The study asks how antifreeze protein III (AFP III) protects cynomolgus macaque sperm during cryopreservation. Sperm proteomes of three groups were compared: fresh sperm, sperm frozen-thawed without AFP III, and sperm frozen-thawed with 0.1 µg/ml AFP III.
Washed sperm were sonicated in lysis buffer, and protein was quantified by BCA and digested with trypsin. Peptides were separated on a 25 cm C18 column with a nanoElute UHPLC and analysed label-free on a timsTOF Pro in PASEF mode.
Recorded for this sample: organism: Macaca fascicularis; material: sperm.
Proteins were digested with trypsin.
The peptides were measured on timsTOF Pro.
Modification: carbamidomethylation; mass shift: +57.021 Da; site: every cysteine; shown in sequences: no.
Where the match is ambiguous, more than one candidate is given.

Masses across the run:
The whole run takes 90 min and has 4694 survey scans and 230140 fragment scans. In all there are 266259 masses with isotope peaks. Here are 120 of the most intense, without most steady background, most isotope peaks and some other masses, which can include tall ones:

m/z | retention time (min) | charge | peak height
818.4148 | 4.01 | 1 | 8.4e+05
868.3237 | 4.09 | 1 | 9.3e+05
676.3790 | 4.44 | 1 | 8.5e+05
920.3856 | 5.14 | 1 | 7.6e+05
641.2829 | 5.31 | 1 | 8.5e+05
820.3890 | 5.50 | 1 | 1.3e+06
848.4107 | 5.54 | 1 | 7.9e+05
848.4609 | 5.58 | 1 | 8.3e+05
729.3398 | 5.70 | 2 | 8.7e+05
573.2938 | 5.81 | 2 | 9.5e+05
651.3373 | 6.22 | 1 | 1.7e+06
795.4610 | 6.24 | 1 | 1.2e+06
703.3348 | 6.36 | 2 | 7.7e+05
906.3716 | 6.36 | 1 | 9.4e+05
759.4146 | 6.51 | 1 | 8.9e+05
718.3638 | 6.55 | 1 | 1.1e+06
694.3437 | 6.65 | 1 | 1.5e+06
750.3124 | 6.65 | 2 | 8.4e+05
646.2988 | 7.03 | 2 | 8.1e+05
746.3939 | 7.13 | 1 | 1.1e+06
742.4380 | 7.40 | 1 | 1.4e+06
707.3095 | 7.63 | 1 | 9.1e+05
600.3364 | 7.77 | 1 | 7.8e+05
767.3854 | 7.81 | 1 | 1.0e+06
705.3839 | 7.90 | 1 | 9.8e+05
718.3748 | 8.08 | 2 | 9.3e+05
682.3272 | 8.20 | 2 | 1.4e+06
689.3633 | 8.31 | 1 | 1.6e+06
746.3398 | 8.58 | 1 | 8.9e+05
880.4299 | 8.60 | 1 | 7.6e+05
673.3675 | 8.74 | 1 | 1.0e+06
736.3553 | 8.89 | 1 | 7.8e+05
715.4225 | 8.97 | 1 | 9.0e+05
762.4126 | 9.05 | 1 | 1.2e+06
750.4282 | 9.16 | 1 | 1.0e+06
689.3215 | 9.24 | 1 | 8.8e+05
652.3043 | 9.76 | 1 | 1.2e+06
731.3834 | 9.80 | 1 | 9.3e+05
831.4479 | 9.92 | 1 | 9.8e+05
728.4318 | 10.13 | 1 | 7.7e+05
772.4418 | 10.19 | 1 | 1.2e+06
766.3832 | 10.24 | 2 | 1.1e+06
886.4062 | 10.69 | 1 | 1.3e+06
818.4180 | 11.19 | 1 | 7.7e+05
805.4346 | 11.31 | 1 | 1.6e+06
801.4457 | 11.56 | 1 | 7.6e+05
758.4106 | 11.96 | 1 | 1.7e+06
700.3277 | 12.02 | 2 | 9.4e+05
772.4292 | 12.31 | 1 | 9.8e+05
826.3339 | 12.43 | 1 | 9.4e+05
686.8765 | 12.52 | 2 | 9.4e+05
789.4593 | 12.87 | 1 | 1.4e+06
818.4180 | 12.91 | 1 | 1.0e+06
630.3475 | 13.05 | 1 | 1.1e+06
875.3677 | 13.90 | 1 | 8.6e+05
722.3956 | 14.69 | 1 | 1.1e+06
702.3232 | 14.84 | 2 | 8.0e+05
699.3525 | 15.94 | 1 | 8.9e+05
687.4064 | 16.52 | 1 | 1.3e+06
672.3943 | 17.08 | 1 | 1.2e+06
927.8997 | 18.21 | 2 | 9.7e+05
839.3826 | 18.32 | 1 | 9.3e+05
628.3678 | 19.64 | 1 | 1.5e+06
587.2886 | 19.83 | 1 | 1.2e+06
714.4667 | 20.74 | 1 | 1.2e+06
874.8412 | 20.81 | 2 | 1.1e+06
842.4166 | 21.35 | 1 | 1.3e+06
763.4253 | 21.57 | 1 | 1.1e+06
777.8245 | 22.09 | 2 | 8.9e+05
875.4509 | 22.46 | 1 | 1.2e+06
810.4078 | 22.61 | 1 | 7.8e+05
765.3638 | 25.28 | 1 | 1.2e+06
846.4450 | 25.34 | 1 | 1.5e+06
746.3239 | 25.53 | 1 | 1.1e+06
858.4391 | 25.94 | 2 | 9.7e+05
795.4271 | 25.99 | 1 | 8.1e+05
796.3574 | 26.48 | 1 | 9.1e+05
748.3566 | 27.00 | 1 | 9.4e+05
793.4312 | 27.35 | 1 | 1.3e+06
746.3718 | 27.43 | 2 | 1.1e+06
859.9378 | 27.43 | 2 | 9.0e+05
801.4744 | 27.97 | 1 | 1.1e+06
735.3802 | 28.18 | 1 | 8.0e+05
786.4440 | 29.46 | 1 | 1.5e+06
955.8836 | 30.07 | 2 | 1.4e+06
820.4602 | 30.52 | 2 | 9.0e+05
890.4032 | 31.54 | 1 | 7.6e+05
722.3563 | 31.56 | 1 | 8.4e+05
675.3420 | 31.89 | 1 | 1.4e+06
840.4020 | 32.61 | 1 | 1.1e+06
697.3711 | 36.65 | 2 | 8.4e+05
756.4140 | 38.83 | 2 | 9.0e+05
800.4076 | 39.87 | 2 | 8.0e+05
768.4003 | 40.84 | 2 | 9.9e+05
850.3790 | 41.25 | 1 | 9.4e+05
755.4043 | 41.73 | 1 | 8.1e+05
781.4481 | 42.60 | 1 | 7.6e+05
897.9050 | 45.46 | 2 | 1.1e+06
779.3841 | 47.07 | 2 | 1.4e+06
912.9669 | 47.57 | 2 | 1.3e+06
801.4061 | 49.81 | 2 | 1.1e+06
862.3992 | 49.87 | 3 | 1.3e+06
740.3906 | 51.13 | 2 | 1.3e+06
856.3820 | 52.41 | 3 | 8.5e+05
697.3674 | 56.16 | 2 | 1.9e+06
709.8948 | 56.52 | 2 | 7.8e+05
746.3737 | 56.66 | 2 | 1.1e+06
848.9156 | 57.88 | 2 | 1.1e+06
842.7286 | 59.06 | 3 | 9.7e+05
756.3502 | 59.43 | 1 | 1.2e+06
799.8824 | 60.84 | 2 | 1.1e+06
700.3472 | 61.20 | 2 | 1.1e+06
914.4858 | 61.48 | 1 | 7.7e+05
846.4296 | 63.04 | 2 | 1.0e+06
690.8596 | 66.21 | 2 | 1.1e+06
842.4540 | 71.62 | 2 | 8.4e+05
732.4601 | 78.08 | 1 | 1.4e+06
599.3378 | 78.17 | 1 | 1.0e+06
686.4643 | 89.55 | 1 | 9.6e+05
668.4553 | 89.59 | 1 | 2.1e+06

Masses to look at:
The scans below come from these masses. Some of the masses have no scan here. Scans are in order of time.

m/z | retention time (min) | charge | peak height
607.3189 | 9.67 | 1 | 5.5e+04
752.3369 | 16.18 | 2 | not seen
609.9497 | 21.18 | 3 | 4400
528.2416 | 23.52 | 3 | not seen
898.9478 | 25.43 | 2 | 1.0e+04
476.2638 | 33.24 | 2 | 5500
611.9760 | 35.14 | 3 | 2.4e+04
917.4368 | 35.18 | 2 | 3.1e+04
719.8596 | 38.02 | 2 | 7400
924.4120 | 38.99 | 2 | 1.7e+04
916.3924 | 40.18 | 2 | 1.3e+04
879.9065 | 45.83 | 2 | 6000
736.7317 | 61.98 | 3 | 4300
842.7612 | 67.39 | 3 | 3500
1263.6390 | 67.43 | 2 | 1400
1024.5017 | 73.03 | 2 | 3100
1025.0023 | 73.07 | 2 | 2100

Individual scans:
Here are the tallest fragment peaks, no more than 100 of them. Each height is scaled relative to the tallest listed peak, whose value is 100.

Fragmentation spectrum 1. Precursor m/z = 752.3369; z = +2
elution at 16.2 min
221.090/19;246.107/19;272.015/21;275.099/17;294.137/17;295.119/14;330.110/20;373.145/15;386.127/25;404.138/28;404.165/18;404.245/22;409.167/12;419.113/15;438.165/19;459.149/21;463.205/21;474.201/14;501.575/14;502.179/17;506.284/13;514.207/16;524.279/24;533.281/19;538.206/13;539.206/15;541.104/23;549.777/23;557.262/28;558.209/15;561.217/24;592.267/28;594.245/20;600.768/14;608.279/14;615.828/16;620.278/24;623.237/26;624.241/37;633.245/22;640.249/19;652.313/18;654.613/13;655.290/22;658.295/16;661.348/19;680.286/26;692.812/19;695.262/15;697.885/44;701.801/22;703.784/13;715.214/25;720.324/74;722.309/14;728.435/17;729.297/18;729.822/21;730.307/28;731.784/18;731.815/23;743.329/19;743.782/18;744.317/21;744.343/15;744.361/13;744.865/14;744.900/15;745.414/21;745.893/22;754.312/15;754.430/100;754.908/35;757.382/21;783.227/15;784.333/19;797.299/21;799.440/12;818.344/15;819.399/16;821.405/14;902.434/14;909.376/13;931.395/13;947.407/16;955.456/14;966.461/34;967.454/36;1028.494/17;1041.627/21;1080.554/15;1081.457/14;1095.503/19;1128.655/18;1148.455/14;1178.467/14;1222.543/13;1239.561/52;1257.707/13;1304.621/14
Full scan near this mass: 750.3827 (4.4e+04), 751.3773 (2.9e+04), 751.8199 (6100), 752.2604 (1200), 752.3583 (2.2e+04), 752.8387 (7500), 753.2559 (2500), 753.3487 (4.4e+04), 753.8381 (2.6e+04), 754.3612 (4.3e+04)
Peptide: TYGSEFVYSDHAK (secure, 99%)
Peak identities:
b(4)	409.17
b(5)	538.21
y(5)	557.26
y(11)++	620.28
y(12)-H2O++	692.81
y(12)++	701.80
y(6)	720.32
p-H2O++	743.33
b(7)	784.33
y(7)	819.40
b(8)	947.41
y(8)	966.46
y(9)	1095.50
y(11)-NH3	1222.54
y(11)	1239.56

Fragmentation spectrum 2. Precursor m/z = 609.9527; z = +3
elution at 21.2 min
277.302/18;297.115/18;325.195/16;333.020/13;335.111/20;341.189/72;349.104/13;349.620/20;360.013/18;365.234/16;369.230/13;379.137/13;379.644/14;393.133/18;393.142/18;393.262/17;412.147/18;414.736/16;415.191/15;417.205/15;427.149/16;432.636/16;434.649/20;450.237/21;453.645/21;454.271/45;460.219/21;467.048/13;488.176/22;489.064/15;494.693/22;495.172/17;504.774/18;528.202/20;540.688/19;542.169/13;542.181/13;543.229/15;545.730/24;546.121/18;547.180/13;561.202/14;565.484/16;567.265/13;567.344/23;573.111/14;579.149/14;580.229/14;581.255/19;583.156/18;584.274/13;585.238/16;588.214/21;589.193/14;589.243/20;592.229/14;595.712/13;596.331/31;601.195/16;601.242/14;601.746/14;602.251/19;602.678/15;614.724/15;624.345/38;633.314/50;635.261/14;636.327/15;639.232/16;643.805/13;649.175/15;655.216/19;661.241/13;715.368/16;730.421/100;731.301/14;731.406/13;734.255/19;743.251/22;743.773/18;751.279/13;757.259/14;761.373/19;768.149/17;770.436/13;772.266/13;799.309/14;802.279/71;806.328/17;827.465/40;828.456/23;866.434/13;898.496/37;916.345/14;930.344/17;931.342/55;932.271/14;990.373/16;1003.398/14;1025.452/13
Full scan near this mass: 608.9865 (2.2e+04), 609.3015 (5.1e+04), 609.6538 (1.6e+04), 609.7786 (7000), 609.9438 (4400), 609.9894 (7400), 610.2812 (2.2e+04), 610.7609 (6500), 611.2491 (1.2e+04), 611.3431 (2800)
Peptide: NCQHDFQAPYLLHGK (secure, 99%)
Peak identities:
y(3)	341.19
b(6)-NH3++	393.13
y(4)	454.27
b(5)	655.22
y(6)	730.42
b(6)	802.28
y(7)	827.47
y(8)	898.50
b(7)	930.34

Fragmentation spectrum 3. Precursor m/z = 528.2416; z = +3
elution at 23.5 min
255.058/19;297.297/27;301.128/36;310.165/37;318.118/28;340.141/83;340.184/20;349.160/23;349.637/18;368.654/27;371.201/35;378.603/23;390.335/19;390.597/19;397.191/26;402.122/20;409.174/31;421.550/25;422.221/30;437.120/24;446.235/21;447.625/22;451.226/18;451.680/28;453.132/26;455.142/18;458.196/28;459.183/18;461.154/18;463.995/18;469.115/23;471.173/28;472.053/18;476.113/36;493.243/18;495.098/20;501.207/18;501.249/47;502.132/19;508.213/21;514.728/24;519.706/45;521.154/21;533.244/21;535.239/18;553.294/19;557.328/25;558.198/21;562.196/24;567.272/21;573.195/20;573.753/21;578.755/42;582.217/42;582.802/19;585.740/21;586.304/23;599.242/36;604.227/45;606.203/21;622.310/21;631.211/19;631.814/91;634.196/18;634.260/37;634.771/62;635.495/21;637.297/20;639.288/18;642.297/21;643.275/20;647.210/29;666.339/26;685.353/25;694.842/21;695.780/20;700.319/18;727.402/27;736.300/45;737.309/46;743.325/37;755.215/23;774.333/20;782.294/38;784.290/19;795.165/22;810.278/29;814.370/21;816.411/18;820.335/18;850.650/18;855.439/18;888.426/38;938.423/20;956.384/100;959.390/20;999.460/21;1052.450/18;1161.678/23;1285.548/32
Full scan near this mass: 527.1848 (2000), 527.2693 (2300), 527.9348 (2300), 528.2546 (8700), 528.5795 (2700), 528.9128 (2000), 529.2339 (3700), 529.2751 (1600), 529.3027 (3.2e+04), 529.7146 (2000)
Peptide: PSLESLGYHCEYK (secure, 99%)
Peak identities:
y(5)++	368.65
y(8)++	535.24
y(9)++	578.76
y(4)-NH3	582.22
y(4)	599.24
y(10)-H2O++	634.26
y(10)-NH3++	634.77
y(10)++	643.28
b(7)-H2O	666.34
y(5)	736.30
y(12)++	743.33
y(7)	956.38
y(8)-NH3	1052.45
y(10)	1285.55

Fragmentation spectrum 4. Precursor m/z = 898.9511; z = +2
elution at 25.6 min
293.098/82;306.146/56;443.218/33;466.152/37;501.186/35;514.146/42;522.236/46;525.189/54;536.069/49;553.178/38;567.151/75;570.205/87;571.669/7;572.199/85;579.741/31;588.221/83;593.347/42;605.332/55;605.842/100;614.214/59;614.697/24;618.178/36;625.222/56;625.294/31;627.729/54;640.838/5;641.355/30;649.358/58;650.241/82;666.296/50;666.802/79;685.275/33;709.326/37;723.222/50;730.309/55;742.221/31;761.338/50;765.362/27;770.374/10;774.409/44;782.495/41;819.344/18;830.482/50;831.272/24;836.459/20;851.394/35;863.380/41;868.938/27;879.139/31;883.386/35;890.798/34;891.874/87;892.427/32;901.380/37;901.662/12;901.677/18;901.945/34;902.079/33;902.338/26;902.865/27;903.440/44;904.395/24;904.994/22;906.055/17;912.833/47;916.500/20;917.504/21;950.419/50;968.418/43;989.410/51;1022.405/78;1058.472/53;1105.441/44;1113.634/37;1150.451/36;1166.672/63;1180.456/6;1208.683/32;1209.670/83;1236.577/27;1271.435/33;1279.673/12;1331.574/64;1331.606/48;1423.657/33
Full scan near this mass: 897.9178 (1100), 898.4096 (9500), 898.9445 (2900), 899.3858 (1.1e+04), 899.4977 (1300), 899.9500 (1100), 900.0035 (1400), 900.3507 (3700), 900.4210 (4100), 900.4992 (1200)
Peptide: ENEQSPPVSPK[Carbamyl]SVVEK (outside chance, 20%); alternatively ENEQSPPVSPKSVVEK[Carbamyl] (outside chance, 20%)
Localization is not certain.
Peak identities for the leading candidate:
b(4)	501.19
b(5)-H2O	570.21
b(5)	588.22
y(11)++	605.33
b(6)	685.28
b(8)-H2O	863.38
y(8)	916.50
y(8) 13C	917.50
b(9)-H2O	950.42
b(9)	968.42
y(11)	1209.67
b(11)	1236.58
y(12)-NH3	1279.67

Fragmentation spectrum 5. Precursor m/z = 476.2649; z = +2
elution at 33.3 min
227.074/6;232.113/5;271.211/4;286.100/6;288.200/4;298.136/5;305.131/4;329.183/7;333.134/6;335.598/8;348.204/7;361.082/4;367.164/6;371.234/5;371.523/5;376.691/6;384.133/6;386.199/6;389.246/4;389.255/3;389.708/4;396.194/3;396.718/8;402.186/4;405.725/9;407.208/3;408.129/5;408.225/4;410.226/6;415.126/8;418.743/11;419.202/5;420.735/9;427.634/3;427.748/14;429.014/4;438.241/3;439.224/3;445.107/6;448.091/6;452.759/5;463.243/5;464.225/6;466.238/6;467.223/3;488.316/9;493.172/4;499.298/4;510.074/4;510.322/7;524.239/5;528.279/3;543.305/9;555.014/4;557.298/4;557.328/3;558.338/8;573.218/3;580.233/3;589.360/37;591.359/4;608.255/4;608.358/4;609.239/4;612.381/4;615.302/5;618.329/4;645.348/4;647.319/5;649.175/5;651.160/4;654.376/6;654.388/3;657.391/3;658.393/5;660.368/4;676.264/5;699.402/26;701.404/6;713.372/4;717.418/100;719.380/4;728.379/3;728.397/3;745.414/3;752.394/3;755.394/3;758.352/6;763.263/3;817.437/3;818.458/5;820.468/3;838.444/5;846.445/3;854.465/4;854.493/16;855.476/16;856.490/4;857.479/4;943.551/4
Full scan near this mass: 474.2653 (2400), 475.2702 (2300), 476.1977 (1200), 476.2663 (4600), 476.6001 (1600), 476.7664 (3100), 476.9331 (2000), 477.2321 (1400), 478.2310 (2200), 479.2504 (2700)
Peptide: PHQTVTIR (secure, 99%)
Peak identities:
y(2)	288.20
internal-QTV	329.18
y(3)-H2O	371.23
y(3)	389.26
y(7)-H2O++	418.74
y(7)++	427.75
b(4)	464.23
internal-HQTV	466.24
y(4)	488.32
y(5)	589.36
b(6)-NH3	647.32
y(6)-H2O	699.40
y(6)	717.42
y(7)	854.49

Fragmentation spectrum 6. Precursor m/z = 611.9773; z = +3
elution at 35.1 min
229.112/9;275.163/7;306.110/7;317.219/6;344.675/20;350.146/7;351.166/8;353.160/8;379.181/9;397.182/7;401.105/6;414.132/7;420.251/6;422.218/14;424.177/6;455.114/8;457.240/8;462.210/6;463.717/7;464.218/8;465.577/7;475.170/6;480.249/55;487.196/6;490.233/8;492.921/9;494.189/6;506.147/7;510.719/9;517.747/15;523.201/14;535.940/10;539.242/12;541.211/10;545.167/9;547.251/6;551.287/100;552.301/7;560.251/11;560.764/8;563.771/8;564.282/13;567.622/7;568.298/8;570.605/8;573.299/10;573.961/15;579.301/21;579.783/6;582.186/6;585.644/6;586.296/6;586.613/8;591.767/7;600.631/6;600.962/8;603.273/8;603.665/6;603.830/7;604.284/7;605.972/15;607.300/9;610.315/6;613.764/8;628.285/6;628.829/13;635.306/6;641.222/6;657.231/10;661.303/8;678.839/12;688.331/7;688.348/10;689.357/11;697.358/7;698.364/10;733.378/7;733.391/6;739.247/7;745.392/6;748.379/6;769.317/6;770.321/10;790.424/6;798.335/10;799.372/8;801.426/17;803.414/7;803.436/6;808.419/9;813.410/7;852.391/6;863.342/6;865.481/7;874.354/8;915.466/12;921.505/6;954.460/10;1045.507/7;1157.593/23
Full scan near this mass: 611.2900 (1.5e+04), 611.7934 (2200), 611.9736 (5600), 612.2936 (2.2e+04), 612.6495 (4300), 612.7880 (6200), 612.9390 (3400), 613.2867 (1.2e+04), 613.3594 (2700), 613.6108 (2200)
Peptide: NPQTHVIENLHAAAYR (secure, 99%)
Peak identities:
y(6)++	344.68
b(4)-NH3	424.18
internal-PQTH	464.22
y(4)	480.25
y(5)	551.29
b(5)-H2O	560.25
y(15)+++	573.96
y(10)++	579.30
p-H2O+++	605.97
y(11)++	628.83
y(6)	688.35
y(12)++	697.36
y(7)	801.43
y(8)	915.47
y(10)	1157.59

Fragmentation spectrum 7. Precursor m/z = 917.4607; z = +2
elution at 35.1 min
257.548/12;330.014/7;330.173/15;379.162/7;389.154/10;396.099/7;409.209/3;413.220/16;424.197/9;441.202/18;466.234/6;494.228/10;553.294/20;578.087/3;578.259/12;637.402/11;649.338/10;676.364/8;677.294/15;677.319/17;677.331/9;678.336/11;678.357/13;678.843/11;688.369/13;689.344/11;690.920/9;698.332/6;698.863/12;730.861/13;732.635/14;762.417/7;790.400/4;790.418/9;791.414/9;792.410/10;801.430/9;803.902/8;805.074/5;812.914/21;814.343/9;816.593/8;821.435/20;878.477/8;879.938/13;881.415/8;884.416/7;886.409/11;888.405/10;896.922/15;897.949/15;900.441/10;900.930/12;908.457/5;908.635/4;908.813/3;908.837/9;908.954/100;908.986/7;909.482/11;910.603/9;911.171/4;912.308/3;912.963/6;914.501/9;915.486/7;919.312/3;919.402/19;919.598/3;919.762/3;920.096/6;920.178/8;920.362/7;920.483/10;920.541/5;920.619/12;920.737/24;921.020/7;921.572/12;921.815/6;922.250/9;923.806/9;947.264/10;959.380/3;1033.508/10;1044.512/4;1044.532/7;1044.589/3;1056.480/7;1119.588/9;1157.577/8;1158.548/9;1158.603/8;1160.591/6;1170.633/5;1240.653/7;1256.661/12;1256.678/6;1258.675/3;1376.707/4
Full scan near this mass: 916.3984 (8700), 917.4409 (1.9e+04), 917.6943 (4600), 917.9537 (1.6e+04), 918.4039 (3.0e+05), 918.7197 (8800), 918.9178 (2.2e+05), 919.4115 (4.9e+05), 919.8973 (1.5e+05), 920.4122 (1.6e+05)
Peptide: NPQTHVIENLHAAAYR (outside chance, 30%)
Peak identities:
b(4)	441.20
b(5)	578.26
a(6)	649.34
b(6)	677.33
y(12)-H2O++	688.37
b(7)	790.42
y(7)	801.43
p-H2O++	908.46
p-NH3++	908.95
y(8)	915.49
b(9)	1033.51
y(9)	1044.53
y(11)	1256.68
y(12)-NH3	1376.71

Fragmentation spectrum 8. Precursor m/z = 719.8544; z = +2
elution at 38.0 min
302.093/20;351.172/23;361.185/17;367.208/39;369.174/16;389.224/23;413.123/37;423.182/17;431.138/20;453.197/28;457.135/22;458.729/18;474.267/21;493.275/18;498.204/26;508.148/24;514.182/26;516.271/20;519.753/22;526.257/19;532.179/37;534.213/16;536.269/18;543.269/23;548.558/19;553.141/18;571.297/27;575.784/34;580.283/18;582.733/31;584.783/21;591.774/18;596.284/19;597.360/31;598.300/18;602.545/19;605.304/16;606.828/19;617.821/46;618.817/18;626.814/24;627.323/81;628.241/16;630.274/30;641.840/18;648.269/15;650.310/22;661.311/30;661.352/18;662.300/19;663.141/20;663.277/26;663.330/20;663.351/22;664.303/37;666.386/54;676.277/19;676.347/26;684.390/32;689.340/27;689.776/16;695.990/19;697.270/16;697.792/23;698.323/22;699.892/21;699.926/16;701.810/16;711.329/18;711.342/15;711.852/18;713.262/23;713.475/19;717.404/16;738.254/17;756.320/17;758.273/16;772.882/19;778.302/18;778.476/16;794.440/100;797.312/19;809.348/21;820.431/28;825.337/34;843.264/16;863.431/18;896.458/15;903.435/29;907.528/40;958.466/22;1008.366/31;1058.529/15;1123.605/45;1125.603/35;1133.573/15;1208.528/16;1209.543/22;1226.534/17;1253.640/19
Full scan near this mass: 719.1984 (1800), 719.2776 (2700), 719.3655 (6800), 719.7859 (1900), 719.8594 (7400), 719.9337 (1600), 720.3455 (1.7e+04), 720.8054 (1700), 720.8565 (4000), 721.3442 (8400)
Peptide: no reliable match

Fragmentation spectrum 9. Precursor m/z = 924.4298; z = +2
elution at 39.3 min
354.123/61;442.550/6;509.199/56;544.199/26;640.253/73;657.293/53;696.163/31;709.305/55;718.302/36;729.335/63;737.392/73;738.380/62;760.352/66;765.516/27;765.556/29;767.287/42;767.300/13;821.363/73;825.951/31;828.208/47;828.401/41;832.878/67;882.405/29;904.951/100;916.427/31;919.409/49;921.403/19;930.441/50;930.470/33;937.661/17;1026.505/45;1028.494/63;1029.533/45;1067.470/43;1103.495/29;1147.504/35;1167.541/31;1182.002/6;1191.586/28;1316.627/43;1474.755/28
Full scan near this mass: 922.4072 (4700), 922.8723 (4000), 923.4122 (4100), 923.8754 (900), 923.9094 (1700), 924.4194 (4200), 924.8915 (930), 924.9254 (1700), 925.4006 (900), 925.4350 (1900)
Peptide: DGDQQLYVTVSSTYSGK (probable, 85%)
Peak identities:
b(5)	544.20
b(6)-NH3	640.25
b(6)	657.29
y(7)	729.34
y(8)	828.40
b(8)	919.41
y(11)	1191.59

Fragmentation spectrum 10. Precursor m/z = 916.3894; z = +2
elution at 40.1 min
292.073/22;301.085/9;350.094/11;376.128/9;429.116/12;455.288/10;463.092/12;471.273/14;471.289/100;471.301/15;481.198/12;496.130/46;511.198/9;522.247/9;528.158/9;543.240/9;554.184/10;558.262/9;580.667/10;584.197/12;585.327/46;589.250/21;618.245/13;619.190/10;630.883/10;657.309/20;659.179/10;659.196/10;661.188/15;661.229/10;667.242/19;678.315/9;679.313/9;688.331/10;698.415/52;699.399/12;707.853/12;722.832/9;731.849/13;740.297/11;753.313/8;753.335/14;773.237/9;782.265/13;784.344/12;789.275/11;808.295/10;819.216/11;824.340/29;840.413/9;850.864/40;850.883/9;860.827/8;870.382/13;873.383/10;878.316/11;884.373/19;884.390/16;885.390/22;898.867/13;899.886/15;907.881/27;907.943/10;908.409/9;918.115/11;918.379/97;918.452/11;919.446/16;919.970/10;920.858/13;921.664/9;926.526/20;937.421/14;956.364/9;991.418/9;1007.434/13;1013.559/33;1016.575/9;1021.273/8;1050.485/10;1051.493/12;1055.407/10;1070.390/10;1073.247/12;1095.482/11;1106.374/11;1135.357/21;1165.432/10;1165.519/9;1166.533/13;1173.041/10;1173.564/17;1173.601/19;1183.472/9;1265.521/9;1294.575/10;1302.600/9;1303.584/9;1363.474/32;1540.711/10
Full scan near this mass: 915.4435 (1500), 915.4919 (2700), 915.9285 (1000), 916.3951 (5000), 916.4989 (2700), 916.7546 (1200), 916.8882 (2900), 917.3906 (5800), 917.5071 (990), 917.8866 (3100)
Peptide: MCGM[Oxidation]YCSDLLNPNLK (secure, 98%)
Peak identities:
b(2)	292.07
y(4)	471.29
b(4)	496.13
internal-CGM[Oxidation]Y	528.16
y(5)	585.33
b(5)	659.20
y(6)	698.42
b(6)	819.22
y(14)++	850.88
p-CH4SO++	884.39
p-NH3++	907.88
y(8)	926.53
y(9)	1013.56
b(8)	1021.27
y(10)	1173.60
y(13)	1540.71

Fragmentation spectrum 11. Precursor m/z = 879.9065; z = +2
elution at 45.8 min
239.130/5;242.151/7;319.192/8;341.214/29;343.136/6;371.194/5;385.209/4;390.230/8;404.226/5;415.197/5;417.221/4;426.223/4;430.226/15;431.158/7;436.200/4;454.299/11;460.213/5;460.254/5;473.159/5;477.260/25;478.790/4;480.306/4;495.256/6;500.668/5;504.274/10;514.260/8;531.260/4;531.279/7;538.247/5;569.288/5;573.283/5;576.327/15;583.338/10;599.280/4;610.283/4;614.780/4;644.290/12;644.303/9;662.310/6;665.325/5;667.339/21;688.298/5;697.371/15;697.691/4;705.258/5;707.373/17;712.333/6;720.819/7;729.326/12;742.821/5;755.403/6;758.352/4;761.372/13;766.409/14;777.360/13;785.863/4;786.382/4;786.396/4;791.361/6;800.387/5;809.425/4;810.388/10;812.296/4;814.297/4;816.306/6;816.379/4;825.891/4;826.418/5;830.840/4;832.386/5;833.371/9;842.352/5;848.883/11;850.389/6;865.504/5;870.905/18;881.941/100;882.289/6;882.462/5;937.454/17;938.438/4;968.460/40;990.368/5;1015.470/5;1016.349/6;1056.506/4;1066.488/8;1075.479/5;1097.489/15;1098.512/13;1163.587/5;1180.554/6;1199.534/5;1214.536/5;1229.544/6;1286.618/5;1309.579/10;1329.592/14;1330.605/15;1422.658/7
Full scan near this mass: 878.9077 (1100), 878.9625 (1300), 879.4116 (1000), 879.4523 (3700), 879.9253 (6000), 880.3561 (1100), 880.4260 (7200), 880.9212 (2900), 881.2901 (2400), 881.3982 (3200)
Peptide: STLQTMESDVYTEVR (secure, 99%)
Peak identities:
b(4)	430.23
y(4)	504.27
b(5)-NH3	514.26
b(5)	531.28
y(10)++	614.78
b(6)-H2O	644.30
b(6)	662.31
y(5)	667.34
y(12)-NH3++	720.82
y(12)++	729.33
y(6)	766.41
y(13)-NH3++	777.36
y(13)++	785.86
b(7)	791.36
p-H2O++	870.91
y(8)	968.46
b(10)-NH3	1075.48
y(9)	1097.49
y(11)	1329.59
y(11) 13C	1330.61

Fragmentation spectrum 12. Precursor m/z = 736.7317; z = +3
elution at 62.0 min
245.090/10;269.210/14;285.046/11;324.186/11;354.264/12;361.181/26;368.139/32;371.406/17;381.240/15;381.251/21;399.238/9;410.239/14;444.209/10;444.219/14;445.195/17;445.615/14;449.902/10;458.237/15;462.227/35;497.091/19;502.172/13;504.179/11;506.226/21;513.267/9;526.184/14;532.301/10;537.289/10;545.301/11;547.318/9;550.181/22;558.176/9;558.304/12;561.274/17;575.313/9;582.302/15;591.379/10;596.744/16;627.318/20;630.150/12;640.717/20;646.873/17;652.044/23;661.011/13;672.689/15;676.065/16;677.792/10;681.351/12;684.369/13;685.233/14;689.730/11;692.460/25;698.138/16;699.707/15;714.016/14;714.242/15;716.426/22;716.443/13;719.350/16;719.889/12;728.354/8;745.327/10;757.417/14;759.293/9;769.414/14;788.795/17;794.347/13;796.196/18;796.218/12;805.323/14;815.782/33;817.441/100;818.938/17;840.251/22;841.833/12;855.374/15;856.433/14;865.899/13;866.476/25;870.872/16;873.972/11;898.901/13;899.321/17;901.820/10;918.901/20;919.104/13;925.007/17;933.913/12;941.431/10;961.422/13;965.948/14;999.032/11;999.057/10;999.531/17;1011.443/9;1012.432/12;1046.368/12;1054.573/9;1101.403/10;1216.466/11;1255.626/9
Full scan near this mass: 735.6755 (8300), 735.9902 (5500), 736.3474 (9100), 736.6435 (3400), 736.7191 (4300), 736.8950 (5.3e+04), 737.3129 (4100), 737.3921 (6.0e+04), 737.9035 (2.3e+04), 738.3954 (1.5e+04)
Peptide: VNFTIPVALPIQQDHSTLSK (probable, 90%)
Peak identities:
b(3)	361.18
b(4)-H2O	444.22
b(4)-NH3	445.20
b(4)	462.23
a(5)	547.32
b(5)	575.31
y(11)++	627.32
y(15)++	817.44
y(16)++	873.97

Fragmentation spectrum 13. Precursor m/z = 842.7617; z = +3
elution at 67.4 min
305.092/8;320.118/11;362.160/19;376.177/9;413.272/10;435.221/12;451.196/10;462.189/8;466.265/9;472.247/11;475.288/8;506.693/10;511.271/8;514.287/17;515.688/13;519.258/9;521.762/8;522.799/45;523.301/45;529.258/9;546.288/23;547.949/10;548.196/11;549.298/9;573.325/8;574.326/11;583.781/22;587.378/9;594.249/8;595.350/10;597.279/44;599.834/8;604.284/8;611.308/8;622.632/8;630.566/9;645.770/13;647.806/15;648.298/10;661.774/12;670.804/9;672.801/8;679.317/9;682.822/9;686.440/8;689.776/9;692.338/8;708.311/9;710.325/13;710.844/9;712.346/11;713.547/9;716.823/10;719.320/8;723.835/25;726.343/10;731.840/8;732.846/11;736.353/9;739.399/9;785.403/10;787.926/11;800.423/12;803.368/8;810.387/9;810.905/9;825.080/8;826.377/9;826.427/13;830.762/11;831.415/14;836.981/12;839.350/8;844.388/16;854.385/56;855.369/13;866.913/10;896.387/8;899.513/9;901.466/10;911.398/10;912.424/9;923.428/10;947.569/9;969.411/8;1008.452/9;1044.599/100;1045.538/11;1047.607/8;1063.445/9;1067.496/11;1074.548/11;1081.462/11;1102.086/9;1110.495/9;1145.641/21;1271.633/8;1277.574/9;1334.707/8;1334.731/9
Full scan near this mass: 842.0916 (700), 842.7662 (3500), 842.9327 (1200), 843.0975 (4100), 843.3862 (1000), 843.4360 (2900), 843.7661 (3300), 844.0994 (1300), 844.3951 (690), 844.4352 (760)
Peptide: [Gln->pyro-Glu]-QKVEEQEPELTSTPNFVVEVIK (probable, 90%)
Peak identities:
y(9)-NH3++	514.29
y(9)++	522.80
y(9)++ 13C	523.30
y(10)++	573.33
y(5)	587.38
b(5)	597.28
b(11)++	647.81
b(12)-NH3++	682.82
y(6)	686.44
b(6)-NH3	708.31
b(13)-H2O++	732.85
b(7)	854.39
y(16)++	901.47
b(16)-NH3++	912.42
y(8)	947.57
y(9)	1044.60
b(9)-NH3	1063.45
y(10)	1145.64
b(11)-NH3	1277.57

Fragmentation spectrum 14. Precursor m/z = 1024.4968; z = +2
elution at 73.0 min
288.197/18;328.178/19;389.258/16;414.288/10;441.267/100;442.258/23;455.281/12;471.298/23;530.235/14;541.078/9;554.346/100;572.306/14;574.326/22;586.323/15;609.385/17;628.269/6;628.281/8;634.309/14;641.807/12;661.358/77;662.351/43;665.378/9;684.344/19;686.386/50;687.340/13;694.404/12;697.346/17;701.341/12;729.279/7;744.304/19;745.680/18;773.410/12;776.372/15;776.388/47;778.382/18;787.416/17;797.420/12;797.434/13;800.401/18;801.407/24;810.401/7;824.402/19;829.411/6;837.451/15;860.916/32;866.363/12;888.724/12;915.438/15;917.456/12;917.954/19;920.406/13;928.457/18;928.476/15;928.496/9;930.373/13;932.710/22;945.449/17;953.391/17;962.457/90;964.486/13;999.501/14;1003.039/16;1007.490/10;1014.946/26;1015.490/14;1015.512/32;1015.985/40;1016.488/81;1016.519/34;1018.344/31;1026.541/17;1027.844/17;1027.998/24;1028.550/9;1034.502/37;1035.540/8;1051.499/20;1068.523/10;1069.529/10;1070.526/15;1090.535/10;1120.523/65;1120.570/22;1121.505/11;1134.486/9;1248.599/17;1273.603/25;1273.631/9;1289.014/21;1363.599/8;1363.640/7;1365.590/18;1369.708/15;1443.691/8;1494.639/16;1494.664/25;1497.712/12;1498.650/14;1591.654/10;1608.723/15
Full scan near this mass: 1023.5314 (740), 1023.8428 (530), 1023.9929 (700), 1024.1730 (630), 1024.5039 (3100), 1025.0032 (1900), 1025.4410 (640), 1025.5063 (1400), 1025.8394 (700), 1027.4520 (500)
Peptide: DVLILMDQSAWDSNATLR (secure, 99%)
Peak identities:
y(2)	288.20
y(3)	389.26
b(4)	441.27
internal-LILM	471.30
b(5)	554.35
y(5)	574.33
y(6)	661.36
y(7)	776.39
y(15)++	860.92
y(16)++	917.46
y(16)++ 13C	917.95
b(8)	928.48
y(8)-NH3	945.45
y(8)	962.46
y(9)-H2O	1015.49
b(9)	1015.51
p-NH3++	1015.99
y(9)-NH3	1016.49
b(9) 13C	1016.52
b(10)-H2O	1068.52
b(10)-NH3	1069.53
y(10)	1120.52
y(11)	1248.60
y(12)	1363.64
y(13)	1494.66

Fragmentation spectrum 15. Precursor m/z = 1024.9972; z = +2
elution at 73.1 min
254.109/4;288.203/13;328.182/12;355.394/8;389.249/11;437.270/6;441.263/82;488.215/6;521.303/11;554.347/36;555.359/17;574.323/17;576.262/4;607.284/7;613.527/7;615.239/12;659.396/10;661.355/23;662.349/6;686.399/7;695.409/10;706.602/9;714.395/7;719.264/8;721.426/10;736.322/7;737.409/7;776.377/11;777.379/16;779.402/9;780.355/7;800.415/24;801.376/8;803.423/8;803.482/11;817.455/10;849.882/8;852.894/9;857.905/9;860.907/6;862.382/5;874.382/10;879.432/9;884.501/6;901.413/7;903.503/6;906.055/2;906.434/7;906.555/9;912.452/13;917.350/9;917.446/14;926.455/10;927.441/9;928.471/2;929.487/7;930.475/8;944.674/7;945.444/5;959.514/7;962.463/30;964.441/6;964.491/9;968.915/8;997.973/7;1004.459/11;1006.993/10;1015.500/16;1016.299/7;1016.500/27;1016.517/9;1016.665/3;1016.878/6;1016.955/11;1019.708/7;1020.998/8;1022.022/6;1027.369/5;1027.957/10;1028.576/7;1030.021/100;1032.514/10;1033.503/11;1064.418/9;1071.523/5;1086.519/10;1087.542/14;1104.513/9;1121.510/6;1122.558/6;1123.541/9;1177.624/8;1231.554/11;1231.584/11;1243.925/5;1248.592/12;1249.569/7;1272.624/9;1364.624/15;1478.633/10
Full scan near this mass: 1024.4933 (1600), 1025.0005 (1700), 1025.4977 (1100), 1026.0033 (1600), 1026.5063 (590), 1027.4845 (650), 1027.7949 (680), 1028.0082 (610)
Peptide: DVLILMDQSAWDSNATLR isolated at M+1 (secure, 99%)
Peak identities:
y(2)	288.20
b(3)	328.18
y(3)	389.25
b(4)	441.26
internal-LMDQ	488.22
b(5)	554.35
y(5)	574.32
y(6)	661.36
y(7)	776.38
y(7) 13C	777.38
b(7)	800.42
y(15)++	860.91
y(16)++	917.45
b(8)	928.47
y(8)-NH3	945.44
y(8)	962.46
b(9)	1015.50
b(9) 13C	1016.50
y(9)	1033.50
b(10)	1086.52
y(11)-NH3	1231.58
y(11)	1248.59
b(11)	1272.62

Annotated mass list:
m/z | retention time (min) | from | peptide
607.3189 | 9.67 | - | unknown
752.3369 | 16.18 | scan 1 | TYGSEFVYSDHAK
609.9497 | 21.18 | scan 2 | NCQHDFQAPYLLHGK
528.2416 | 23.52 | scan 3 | PSLESLGYHCEYK
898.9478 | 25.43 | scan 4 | ENEQSPPVSPK[Carbamyl]SVVEK (only a guess)
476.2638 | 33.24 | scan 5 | PHQTVTIR
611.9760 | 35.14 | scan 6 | NPQTHVIENLHAAAYR
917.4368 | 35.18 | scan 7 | NPQTHVIENLHAAAYR (only a guess)
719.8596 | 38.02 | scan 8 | unknown
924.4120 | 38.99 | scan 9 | DGDQQLYVTVSSTYSGK
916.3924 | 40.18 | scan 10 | MCGM[Oxidation]YCSDLLNPNLK
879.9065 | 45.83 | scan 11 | STLQTMESDVYTEVR
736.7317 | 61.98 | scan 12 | VNFTIPVALPIQQDHSTLSK
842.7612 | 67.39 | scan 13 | [Gln->pyro-Glu]-QKVEEQEPELTSTPNFVVEVIK
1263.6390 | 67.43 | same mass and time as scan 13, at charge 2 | [Gln->pyro-Glu]-QKVEEQEPELTSTPNFVVEVIK
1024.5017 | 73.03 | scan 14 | DVLILMDQSAWDSNATLR
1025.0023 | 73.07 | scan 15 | DVLILMDQSAWDSNATLR isolated at M+1